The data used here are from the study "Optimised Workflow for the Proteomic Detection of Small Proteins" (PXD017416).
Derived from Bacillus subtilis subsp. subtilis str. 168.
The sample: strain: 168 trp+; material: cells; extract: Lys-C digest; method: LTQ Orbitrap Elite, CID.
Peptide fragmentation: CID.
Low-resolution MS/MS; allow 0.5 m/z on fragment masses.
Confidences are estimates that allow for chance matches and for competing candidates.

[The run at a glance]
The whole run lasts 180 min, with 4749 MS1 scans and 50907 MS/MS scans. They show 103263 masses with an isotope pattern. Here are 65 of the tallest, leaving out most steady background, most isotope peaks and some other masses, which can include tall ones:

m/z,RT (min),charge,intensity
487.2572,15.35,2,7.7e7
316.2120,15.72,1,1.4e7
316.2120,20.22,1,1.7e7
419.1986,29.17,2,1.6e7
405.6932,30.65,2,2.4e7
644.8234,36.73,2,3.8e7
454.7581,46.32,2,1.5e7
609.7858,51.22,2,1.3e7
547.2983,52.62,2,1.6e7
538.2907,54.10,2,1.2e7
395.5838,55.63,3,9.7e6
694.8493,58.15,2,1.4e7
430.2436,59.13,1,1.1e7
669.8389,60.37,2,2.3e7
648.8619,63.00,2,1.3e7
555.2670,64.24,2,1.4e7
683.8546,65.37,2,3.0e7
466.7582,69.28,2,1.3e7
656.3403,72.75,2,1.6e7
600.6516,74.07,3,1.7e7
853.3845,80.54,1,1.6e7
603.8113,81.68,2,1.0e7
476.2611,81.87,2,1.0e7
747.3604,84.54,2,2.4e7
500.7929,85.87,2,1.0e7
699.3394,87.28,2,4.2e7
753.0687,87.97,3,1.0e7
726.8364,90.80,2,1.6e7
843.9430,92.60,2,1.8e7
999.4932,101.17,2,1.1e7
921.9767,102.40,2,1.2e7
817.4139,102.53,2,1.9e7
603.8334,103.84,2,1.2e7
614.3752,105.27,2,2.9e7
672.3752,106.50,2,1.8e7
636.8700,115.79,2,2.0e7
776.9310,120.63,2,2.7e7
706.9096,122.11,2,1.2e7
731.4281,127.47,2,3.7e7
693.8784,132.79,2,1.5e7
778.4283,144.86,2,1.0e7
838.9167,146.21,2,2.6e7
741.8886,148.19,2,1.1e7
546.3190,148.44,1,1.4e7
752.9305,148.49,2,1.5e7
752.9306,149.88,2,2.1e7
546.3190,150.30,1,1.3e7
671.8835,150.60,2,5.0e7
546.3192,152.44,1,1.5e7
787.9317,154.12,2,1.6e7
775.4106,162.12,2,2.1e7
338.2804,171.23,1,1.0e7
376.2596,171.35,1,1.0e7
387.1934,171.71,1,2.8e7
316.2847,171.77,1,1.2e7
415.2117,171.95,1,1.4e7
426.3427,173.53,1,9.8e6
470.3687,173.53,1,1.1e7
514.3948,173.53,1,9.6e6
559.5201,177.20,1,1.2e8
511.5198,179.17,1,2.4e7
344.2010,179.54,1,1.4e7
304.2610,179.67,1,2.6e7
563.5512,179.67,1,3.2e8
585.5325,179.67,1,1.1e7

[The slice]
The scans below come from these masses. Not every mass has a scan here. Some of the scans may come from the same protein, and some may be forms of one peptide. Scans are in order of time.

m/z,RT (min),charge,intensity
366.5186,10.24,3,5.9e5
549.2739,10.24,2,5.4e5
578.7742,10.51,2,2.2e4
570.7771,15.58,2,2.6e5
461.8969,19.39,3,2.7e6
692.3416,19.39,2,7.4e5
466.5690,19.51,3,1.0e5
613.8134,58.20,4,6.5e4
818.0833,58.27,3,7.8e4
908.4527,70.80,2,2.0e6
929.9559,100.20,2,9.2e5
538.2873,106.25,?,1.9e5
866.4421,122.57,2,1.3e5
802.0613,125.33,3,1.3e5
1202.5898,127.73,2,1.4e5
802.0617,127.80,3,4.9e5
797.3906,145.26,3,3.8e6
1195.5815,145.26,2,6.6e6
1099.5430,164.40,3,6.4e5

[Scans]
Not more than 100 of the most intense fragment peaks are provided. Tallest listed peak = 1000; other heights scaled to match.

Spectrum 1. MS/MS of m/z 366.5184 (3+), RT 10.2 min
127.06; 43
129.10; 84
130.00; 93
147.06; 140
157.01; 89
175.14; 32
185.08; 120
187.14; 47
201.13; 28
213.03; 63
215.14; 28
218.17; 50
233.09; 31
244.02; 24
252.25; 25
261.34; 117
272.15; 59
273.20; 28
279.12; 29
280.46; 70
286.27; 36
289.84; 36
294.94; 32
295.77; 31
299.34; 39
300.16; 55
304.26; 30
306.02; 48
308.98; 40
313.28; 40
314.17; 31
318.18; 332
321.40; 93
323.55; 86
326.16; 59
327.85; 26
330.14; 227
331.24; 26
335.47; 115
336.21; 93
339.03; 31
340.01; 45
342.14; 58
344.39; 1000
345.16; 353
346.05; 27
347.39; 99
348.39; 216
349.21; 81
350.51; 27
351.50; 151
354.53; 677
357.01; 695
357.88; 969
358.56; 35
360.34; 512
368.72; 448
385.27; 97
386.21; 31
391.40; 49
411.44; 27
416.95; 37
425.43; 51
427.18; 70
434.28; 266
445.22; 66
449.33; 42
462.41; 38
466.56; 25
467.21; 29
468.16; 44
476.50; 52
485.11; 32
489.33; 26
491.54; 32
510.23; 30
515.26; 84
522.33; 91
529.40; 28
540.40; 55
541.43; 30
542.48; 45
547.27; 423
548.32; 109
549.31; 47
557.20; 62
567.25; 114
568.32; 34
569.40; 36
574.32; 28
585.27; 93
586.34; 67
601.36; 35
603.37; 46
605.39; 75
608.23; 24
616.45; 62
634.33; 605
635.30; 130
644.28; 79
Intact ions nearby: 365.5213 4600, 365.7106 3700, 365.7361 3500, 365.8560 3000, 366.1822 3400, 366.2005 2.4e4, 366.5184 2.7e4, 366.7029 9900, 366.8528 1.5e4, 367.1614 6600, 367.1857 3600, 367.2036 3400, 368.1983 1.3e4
Peak identities:
mz,ion
147.06,y1
385.27,y3
522.33,y4
318.18,y5^2
368.72,y6^2
434.28,y7^2
357.01,b6^2
129.10,y1-H2O
130.00,y1-NH3
348.39,b6-H2O^2
386.21,y3 13C
Putative peptide: ETMTIHHTK - 0.99
Protein: Superoxide dismutase [Mn] (sodA, P54375)

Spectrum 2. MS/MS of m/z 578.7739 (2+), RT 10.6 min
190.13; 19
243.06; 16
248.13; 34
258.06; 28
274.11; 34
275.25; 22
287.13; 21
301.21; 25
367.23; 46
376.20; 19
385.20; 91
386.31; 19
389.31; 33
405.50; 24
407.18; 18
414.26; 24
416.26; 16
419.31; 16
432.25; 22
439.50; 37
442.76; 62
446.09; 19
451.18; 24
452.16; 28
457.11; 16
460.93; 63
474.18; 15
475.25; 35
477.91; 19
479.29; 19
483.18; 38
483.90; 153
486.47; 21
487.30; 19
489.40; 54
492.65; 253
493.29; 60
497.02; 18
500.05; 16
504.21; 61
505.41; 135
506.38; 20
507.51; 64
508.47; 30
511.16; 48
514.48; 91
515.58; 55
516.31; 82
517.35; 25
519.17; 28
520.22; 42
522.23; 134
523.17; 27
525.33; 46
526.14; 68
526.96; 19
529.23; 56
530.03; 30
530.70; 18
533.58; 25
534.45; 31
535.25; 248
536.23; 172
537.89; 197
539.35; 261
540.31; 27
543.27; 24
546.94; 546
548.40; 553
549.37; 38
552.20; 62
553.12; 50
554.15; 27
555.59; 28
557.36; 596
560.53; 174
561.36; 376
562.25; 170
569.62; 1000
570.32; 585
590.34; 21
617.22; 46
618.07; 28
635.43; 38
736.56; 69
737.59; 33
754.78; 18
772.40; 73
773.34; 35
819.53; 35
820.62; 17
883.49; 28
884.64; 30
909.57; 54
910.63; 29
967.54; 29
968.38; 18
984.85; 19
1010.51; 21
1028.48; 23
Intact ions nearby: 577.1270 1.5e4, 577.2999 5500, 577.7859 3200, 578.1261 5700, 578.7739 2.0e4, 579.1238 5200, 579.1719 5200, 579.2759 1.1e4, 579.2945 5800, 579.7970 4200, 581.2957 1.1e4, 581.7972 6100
Peak identities:
mz,ion
248.13,y2
385.20,y3
736.56,y6
883.49,y7
492.65,y8^2
274.11,b2
772.40,b6
909.57,b7
1010.51,b8
367.23,y3-H2O
967.54,y8-NH3
483.90,y8-H2O^2
522.23,b4 or y4
569.62,precursor-H2O^2
386.31,y3 13C
737.59,y6 13C
773.34,b6 13C
910.63,b7 13C
968.38,y8-NH3 13C
Putative peptide: (carb)-ETM(ox)TIHHTK - 0.75
Protein: Superoxide dismutase [Mn] (sodA, P54375), if the peptide is right

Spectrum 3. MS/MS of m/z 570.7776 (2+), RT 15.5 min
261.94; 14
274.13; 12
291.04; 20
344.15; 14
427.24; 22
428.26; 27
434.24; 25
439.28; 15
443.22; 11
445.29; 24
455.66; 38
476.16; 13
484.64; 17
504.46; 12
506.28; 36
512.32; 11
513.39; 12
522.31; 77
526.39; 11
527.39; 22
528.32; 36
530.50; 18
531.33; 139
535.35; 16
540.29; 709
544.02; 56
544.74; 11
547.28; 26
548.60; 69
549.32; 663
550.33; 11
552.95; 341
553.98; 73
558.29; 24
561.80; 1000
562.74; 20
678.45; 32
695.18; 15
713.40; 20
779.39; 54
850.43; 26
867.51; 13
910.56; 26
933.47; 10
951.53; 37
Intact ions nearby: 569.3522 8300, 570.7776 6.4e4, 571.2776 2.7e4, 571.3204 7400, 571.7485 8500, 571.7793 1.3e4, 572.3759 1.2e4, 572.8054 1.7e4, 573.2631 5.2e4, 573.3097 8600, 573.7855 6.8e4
Peak identities: no ion series assigned
Putative peptide: unassigned

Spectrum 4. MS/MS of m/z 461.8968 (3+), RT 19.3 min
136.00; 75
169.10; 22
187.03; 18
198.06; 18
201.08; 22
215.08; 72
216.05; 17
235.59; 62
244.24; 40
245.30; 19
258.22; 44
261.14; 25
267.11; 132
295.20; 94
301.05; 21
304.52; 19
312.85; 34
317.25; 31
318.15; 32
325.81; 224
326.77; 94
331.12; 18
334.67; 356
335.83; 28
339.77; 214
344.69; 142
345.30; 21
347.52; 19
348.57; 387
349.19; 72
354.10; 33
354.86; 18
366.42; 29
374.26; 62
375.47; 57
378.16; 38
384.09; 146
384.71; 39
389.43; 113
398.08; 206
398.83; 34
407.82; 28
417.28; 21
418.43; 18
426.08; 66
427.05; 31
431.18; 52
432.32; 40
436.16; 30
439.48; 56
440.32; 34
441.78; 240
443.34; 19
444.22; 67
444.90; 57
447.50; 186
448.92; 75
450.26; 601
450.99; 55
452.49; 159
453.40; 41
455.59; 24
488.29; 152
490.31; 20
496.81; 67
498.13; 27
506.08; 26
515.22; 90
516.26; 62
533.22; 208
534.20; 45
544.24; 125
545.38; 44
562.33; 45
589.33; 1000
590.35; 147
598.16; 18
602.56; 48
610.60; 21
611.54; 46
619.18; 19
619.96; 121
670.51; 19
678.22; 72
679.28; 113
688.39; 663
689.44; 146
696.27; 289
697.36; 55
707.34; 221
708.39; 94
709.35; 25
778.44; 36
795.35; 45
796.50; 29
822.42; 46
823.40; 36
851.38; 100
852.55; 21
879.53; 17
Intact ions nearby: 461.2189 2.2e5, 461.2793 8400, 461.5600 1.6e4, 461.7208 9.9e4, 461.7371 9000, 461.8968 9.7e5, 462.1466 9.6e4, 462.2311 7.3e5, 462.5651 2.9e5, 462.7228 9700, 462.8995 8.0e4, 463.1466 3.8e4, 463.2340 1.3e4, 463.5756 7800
Peak identities:
mz,ion
261.14,y2
374.26,y3
488.29,y4
589.33,y5
295.20,y5^2
688.39,y6
344.69,y6^2
851.38,y7
318.15,b2
533.22,b4
267.11,b4^2
696.27,b5
348.57,b5^2
795.35,b6
398.08,b6^2
515.22,b4-H2O
679.28,b5-NH3
339.77,b5-H2O^2
136.00,Imm-Y
534.20,b4 13C
590.35,y5 13C
689.44,y6 13C
697.36,b5 13C
796.50,b6 13C
852.55,y7 13C
Putative peptide: (carb)-HHNTYVTNLNK - 0.85
Protein: Superoxide dismutase [Mn] (sodA, P54375)

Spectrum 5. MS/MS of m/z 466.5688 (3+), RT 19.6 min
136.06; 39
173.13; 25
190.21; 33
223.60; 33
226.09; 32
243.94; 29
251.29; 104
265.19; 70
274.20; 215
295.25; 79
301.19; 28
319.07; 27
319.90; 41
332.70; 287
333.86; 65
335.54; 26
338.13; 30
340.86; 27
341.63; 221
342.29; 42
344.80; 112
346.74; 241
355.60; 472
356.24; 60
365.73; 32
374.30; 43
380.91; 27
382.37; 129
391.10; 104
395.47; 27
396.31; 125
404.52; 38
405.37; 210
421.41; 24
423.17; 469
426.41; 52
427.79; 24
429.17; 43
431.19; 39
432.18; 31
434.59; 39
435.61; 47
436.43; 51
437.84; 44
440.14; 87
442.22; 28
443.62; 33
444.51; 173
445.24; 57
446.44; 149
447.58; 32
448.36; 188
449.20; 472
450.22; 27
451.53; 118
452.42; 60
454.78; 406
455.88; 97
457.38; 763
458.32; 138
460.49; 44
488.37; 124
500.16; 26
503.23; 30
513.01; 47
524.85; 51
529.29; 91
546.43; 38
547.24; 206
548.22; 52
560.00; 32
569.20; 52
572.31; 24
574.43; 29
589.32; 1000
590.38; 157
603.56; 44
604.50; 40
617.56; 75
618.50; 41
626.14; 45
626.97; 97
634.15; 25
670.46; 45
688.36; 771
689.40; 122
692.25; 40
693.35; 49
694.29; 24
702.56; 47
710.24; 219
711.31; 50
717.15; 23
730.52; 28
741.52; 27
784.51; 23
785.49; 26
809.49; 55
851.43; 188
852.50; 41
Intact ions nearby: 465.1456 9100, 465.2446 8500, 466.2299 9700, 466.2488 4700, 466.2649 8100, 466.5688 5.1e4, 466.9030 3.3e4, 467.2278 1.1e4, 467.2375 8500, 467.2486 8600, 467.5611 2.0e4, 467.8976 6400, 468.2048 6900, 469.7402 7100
Compared with scan 4, the neutral mass is about 14.02 Da heavier. Shared peaks include that scan's y3, y4, y5, y6, y6^2 and y7. Shifted by that mass, divided by the ion's charge: scan 4's b4 to 547.24, b4^2 to 274.20, b5 to 710.24, b5^2 to 355.60, b6^2 to 405.37.
Peak identities:
mz,ion
374.30,y3
488.37,y4
589.32,y5
688.36,y6
344.80,y6^2
851.43,y7
547.24,b4
274.20,b4^2
710.24,b5
355.60,b5^2
405.37,b6^2
429.17,b3-NH3
529.29,b4-H2O
346.74,b5-H2O^2
136.06,Imm-Y
548.22,b4 13C
590.38,y5 13C
689.40,y6 13C
711.31,b5 13C
852.50,y7 13C
Putative peptide: (cam)-HHNTYVTNLNK - 0.65
Protein: Superoxide dismutase [Mn] (sodA, P54375), if the peptide is right

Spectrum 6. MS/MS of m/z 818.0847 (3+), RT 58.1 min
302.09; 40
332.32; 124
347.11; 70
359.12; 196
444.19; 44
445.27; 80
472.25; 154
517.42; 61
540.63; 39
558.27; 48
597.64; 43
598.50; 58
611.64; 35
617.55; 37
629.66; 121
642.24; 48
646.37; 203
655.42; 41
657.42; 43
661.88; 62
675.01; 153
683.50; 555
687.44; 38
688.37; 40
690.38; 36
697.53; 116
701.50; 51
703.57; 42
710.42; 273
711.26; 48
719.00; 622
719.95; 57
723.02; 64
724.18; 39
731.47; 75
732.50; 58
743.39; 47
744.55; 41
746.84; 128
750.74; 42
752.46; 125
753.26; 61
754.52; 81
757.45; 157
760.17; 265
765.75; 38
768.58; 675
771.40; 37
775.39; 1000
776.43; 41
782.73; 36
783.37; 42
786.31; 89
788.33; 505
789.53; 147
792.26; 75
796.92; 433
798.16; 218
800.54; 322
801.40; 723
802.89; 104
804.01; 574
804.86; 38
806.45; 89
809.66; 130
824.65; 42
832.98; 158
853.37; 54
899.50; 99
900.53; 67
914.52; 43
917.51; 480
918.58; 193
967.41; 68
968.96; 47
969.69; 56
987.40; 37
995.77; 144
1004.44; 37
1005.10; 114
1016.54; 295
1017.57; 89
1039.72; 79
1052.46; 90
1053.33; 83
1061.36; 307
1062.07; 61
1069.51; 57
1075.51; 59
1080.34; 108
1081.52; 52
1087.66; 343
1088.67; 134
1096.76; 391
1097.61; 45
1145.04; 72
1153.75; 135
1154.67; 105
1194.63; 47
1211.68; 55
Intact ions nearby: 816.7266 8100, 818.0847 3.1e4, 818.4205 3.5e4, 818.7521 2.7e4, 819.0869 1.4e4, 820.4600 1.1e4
Peak identities:
mz,ion
332.32,y3
445.27,y4
731.47,y7
788.33,y8
917.51,y9
1016.54,y10
1087.66,y11
629.66,y12^2
743.39,y14^2
800.54,y15^2
752.46,b6
853.37,b7
967.41,b8
1080.34,b9
1194.63,b10
683.50,b11^2
719.00,b12^2
768.58,b13^2
832.98,b14^2
968.96,b17^2
1061.36,b19^2
1096.76,b20^2
1153.75,b21^2
899.50,y9-H2O
472.25,b4-H2O
995.77,b18-H2O^2
789.53,y8 13C
1017.57,y10 13C
1081.52,b9 13C
1088.67,y11 13C
Putative peptide: HHNTYVTNLNK(carb)AVEGNTALANK - 0.90
Protein: Superoxide dismutase [Mn] (sodA, P54375)

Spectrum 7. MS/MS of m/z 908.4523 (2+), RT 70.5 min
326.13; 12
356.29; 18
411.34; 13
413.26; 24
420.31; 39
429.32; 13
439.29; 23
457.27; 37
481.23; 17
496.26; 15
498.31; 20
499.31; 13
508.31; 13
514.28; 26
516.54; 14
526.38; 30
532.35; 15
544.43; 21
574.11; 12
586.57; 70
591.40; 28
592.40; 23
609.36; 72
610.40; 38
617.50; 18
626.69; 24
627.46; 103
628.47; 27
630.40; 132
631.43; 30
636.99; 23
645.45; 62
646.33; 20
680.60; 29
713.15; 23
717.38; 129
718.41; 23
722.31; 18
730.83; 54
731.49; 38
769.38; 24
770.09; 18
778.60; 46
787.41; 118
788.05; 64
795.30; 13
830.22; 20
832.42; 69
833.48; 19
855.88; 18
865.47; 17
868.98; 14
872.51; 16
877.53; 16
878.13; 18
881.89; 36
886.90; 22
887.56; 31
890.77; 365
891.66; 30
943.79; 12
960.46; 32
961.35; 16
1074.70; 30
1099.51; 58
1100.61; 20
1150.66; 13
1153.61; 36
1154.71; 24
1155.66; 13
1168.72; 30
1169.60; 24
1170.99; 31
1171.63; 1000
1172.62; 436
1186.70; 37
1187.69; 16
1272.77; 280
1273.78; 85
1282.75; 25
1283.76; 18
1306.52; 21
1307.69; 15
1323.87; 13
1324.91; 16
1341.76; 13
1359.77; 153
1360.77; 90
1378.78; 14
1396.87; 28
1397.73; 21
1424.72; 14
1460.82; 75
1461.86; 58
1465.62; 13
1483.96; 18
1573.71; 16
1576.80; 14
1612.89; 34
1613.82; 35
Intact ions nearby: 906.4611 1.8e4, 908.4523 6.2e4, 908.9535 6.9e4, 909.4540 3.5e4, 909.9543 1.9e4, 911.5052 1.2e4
Peak identities:
mz,ion
420.31,y4
630.40,y6
717.38,y7
832.42,y8
960.46,y9
1074.70,y10
1171.63,y11
586.57,y11^2
1272.77,y12
636.99,y12^2
1359.77,y13
680.60,y13^2
1460.82,y14
787.41,y15^2
457.27,b4
544.43,b5
645.45,b6
1099.51,b10
1186.70,b11
1396.87,b13
1612.89,b15
1153.61,y11-H2O
439.29,b4-H2O
526.38,b5-H2O
627.46,b6-H2O
1168.72,b11-H2O
628.47,b6-H2O 13C
631.43,y6 13C
646.33,b6 13C
718.41,y7 13C
833.48,y8 13C
961.35,y9 13C
1100.61,b10 13C
1172.62,y11 13C
1187.69,b11 13C
1273.78,y12 13C
1360.77,y13 13C
1397.73,b13 13C
1461.86,y14 13C
1613.82,b15 13C
Putative peptide: LEITSTPNQDSPLSEGK - 0.99
Protein: Superoxide dismutase [Mn] (sodA, P54375)

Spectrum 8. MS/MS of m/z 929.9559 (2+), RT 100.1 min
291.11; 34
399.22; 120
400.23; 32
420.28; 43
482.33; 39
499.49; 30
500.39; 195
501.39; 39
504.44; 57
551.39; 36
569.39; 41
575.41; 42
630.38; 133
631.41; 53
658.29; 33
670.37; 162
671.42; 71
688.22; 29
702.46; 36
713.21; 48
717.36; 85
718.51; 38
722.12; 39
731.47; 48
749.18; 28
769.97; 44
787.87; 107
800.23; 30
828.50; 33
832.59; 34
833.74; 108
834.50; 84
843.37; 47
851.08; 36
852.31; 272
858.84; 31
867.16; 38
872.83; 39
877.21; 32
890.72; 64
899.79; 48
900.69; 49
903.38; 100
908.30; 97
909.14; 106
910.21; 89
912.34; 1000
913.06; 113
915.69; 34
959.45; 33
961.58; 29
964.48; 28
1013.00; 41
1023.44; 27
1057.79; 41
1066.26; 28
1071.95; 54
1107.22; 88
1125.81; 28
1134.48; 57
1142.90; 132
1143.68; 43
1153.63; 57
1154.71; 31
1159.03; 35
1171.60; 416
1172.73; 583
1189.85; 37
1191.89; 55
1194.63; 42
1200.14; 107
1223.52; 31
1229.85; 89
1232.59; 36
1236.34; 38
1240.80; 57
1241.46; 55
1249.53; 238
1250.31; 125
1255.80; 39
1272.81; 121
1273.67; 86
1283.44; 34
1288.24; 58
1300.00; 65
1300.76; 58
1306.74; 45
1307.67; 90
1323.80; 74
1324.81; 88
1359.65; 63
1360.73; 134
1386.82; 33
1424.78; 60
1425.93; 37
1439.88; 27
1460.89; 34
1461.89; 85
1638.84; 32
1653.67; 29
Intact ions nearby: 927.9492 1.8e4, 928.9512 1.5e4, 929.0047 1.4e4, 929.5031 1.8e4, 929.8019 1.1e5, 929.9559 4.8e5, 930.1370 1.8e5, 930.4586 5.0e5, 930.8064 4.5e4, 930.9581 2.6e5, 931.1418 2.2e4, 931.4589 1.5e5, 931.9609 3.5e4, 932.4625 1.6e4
Relative to scan 7, the neutral mass is about 43.01 Da heavier. The peaks in common include scan 7's y6, y7, y8, y11, y12, y13, y14 and y15^2. Shifted by that mass: that scan's b4 to 500.39, b11 to 1229.85, b13 to 1439.88.
Peak identities:
mz,ion
420.28,y4
630.38,y6
717.36,y7
832.59,y8
1171.60,y11
1272.81,y12
1359.65,y13
1460.89,y14
787.87,y15^2
852.31,y16^2
399.22,b3
500.39,b4
1229.85,b11
1439.88,b13
1153.63,y11-H2O
482.33,b4-H2O
569.39,b5-H2O
670.37,b6-H2O
1638.84,b15-NH3
400.23,b3 13C
501.39,b4 13C
631.41,y6 13C
671.42,b6-H2O 13C
718.51,y7 13C
1273.67,y12 13C
Putative peptide: (carb)-LEITSTPNQDSPLSEGK - 0.85
Protein: Superoxide dismutase [Mn] (sodA, P54375)

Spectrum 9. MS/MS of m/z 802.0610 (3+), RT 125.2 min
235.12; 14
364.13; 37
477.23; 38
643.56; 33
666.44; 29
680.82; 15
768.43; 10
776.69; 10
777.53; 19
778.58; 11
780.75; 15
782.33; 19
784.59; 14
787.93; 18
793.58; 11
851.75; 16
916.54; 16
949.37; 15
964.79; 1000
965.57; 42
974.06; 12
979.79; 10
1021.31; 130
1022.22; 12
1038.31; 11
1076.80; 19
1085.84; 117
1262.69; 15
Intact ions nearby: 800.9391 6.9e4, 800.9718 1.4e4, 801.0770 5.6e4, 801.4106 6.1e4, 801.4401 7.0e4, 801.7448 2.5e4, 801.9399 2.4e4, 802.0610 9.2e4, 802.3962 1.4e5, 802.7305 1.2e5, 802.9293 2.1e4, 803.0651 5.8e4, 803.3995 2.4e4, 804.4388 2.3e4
Peak identities:
mz,ion
666.44,y5
964.79,y16^2
643.56,y16^3
1021.31,y17^2
1085.84,y18^2
235.12,b2
364.13,b3
477.23,b4
Putative peptide: AYELPELPYAYDALEPH(cam)IDK - 0.30 / AYELPELPYAYDALEPHID(cam)K - 0.10
Too few site-determining ions to place the modification firmly.
Protein: Superoxide dismutase [Mn] (sodA, P54375), if the peptide is right

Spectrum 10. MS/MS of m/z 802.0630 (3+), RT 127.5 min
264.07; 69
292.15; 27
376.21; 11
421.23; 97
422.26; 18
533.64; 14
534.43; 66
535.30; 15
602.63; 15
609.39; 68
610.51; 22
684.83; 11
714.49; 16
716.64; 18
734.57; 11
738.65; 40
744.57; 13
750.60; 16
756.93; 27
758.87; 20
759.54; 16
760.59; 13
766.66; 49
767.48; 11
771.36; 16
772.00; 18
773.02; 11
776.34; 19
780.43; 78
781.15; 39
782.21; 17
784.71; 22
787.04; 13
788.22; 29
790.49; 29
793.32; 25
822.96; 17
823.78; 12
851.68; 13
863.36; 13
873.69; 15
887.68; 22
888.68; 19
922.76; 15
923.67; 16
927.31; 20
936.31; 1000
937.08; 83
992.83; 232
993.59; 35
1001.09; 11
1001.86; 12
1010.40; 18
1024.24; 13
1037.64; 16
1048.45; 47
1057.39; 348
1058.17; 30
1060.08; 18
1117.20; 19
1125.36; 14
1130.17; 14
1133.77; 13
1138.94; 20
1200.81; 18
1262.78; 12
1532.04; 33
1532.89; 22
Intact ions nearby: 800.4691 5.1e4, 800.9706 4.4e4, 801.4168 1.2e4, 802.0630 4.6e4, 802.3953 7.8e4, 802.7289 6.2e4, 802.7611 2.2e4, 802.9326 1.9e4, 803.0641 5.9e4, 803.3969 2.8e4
Peak identities:
mz,ion
609.39,y5
738.65,y6
1532.04,y13
766.66,y13^2
887.68,y15^2
936.31,y16^2
992.83,y17^2
1057.39,y18^2
292.15,b2
421.23,b3
534.43,b4
422.26,b3 13C
535.30,b4 13C
610.51,y5 13C
1532.89,y13 13C
Putative peptide: (cam)-AYELPELPYAYDALEPHIDK - 0.85
Protein: Superoxide dismutase [Mn] (sodA, P54375)

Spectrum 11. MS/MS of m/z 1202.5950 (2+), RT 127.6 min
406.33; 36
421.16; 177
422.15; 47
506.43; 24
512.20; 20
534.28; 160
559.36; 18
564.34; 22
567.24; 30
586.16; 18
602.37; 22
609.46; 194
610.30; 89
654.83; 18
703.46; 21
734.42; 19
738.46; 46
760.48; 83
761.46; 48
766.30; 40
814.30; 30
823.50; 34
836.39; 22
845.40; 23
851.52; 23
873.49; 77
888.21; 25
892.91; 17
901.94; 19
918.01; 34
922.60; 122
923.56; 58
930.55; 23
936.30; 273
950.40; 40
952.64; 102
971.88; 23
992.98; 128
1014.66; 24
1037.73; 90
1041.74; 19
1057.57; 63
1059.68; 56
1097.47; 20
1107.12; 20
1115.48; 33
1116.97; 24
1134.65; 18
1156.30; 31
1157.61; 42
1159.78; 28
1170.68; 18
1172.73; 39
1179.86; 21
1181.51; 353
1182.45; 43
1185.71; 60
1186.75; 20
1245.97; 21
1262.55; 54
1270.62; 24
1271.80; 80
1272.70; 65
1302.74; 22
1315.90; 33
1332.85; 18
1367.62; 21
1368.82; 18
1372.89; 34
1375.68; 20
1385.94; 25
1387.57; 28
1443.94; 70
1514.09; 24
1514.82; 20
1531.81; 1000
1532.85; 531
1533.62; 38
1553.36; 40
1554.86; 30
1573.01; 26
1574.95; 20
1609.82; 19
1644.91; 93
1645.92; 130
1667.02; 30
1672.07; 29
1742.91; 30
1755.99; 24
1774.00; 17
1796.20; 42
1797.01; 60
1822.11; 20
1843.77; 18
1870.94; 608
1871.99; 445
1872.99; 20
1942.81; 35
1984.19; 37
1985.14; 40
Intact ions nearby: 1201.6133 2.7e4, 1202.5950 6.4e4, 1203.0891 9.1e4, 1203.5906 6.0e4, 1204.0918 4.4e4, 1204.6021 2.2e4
The same neutral mass as scan 10, in a different charge state and at about the same time. Recurring here: scan 10's b3, b4, y5, y6, y13, y16^2 and y17^2.
Peak identities:
mz,ion
512.20,y4
609.46,y5
738.46,y6
851.52,y7
922.60,y8
1037.73,y9
1271.80,y11
1531.81,y13
1644.91,y14
1870.94,y16
936.30,y16^2
1984.19,y17
992.98,y17^2
421.16,b3
534.28,b4
760.48,b6
873.49,b7
1367.62,b11
1667.02,b14
1514.82,y13-NH3
1755.99,y15-H2O
952.64,b8-H2O
1115.48,b9-H2O
506.43,a4
845.40,a7
422.15,b3 13C
610.30,y5 13C
761.46,b6 13C
923.56,y8 13C
1272.70,y11 13C
1368.82,b11 13C
1532.85,y13 13C
1871.99,y16 13C
1985.14,y17 13C
Putative peptide: (cam)-AYELPELPYAYDALEPHIDK - 0.75
Protein: Superoxide dismutase [Mn] (sodA, P54375), if the peptide is right

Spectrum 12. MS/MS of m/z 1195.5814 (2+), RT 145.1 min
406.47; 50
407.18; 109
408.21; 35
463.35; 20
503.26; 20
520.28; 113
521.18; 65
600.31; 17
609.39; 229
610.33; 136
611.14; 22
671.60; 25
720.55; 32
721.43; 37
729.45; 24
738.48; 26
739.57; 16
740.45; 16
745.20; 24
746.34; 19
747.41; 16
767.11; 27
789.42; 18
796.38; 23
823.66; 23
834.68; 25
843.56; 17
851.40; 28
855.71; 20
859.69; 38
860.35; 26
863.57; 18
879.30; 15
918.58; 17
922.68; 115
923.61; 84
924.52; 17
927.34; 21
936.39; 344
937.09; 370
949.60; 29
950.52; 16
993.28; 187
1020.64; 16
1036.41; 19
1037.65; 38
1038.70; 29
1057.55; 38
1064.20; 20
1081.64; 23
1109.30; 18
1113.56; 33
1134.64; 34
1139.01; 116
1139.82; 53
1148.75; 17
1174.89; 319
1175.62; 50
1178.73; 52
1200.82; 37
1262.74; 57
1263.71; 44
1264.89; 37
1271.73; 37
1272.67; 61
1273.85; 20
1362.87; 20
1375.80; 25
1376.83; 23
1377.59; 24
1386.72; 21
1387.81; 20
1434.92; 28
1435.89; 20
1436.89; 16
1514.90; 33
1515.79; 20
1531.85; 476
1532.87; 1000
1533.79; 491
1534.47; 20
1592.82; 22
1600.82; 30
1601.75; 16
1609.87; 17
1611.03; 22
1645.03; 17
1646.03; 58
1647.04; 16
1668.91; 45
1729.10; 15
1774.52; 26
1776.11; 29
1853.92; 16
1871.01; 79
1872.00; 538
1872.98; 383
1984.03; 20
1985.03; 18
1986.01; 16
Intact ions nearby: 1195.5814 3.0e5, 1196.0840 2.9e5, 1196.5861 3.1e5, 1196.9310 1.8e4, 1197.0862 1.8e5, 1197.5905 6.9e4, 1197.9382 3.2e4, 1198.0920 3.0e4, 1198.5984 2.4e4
Compared with scan 10, the neutral mass is about 14.02 Da lighter. Shared peaks include scan 10's y5, y6, y13 and y16^2. Moved by the same mass: that scan's b3 to 407.18, b4 to 520.28.
Peak identities:
mz,ion
609.39,y5
738.48,y6
851.40,y7
922.68,y8
1037.65,y9
1271.73,y11
1531.85,y13
1871.01,y16
936.39,y16^2
1984.03,y17
1139.01,y19^2
407.18,b3
520.28,b4
721.43,y6-NH3
503.26,b4-NH3
408.21,b3 13C
739.57,y6 13C
923.61,y8 13C
1038.70,y9 13C
1985.03,y17 13C
Putative peptide: (carb)-AYELPELPYAYDALEPHIDK - 0.85
Protein: Superoxide dismutase [Mn] (sodA, P54375)

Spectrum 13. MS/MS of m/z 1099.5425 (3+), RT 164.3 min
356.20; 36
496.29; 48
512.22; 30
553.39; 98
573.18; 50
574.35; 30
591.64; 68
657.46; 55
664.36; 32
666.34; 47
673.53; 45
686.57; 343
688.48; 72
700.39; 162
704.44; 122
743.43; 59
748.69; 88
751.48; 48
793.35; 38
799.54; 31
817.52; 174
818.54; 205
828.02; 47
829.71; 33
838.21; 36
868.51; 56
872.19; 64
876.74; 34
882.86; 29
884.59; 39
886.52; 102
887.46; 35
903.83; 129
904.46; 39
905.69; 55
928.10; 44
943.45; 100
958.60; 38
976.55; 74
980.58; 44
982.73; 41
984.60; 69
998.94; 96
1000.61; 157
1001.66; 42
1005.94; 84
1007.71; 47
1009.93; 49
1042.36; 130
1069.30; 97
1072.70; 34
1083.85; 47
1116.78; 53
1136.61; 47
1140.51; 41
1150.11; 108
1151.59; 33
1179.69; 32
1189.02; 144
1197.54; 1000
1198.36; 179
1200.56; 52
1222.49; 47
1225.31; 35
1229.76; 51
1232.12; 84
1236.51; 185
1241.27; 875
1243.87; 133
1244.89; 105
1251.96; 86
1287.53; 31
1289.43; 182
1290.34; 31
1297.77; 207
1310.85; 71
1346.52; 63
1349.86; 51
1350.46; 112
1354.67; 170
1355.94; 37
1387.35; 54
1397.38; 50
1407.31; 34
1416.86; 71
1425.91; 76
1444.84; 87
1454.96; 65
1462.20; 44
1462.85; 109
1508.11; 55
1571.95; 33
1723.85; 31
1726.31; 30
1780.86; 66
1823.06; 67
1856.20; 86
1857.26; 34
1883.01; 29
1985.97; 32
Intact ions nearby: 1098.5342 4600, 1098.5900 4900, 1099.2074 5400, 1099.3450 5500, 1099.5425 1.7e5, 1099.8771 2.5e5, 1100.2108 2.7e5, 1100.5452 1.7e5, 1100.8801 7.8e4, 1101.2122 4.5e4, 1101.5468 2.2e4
Peak identities:
mz,ion
496.29,y4
553.39,y5
700.39,y6
886.52,y8
1000.61,y9
686.57,y12^2
1005.94,y19^2
1197.54,y24^2
704.44,b5
817.52,b6
904.46,b7
1229.76,b11
928.10,b18^2
1444.84,b28^2
868.51,y8-H2O
1354.67,y12-NH3
887.46,y8 13C
Putative peptide: (carb)-LFWTLLSPNGGGEPTGALAEEINSVFGSFDK - 0.40
Protein: Superoxide dismutase [Mn] (sodA, P54375), if the peptide is right

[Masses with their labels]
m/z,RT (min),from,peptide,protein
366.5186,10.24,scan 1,ETMTIHHTK,sodA
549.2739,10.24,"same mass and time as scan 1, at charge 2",ETMTIHHTK,sodA
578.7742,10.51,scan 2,(carb)-ETM(ox)TIHHTK (uncertain),"sodA, if the peptide is right"
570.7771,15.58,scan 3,unknown,-
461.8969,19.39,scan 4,(carb)-HHNTYVTNLNK,sodA
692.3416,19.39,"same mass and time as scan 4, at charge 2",(carb)-HHNTYVTNLNK,sodA
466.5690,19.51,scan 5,(cam)-HHNTYVTNLNK (uncertain),"sodA, if the peptide is right"
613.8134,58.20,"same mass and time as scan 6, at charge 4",HHNTYVTNLNK(carb)AVEGNTALANK,sodA
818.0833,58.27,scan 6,HHNTYVTNLNK(carb)AVEGNTALANK,sodA
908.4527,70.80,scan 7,LEITSTPNQDSPLSEGK,sodA
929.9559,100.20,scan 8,(carb)-LEITSTPNQDSPLSEGK,sodA
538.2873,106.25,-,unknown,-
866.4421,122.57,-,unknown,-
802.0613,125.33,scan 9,AYELPELPYAYDALEPH(cam)IDK (only a guess),"sodA, if the peptide is right"
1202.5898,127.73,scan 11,(cam)-AYELPELPYAYDALEPHIDK (uncertain),"sodA, if the peptide is right"
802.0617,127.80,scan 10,(cam)-AYELPELPYAYDALEPHIDK,sodA
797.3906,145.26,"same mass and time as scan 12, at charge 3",(carb)-AYELPELPYAYDALEPHIDK,sodA
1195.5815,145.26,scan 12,(carb)-AYELPELPYAYDALEPHIDK,sodA
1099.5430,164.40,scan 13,(carb)-LFWTLLSPNGGGEPTGALAEEINSVFGSFDK (only a guess),"sodA, if the peptide is right"

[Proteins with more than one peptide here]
- Scans 1, 4, 6, 7, 8, 10 and 12: 5 peptides of Superoxide dismutase [Mn] (sodA, P54375). These scans cover residues 2-52 and 141-157 of its 202 residues. Scans 2, 5, 9, 11 and 13 may belong here too.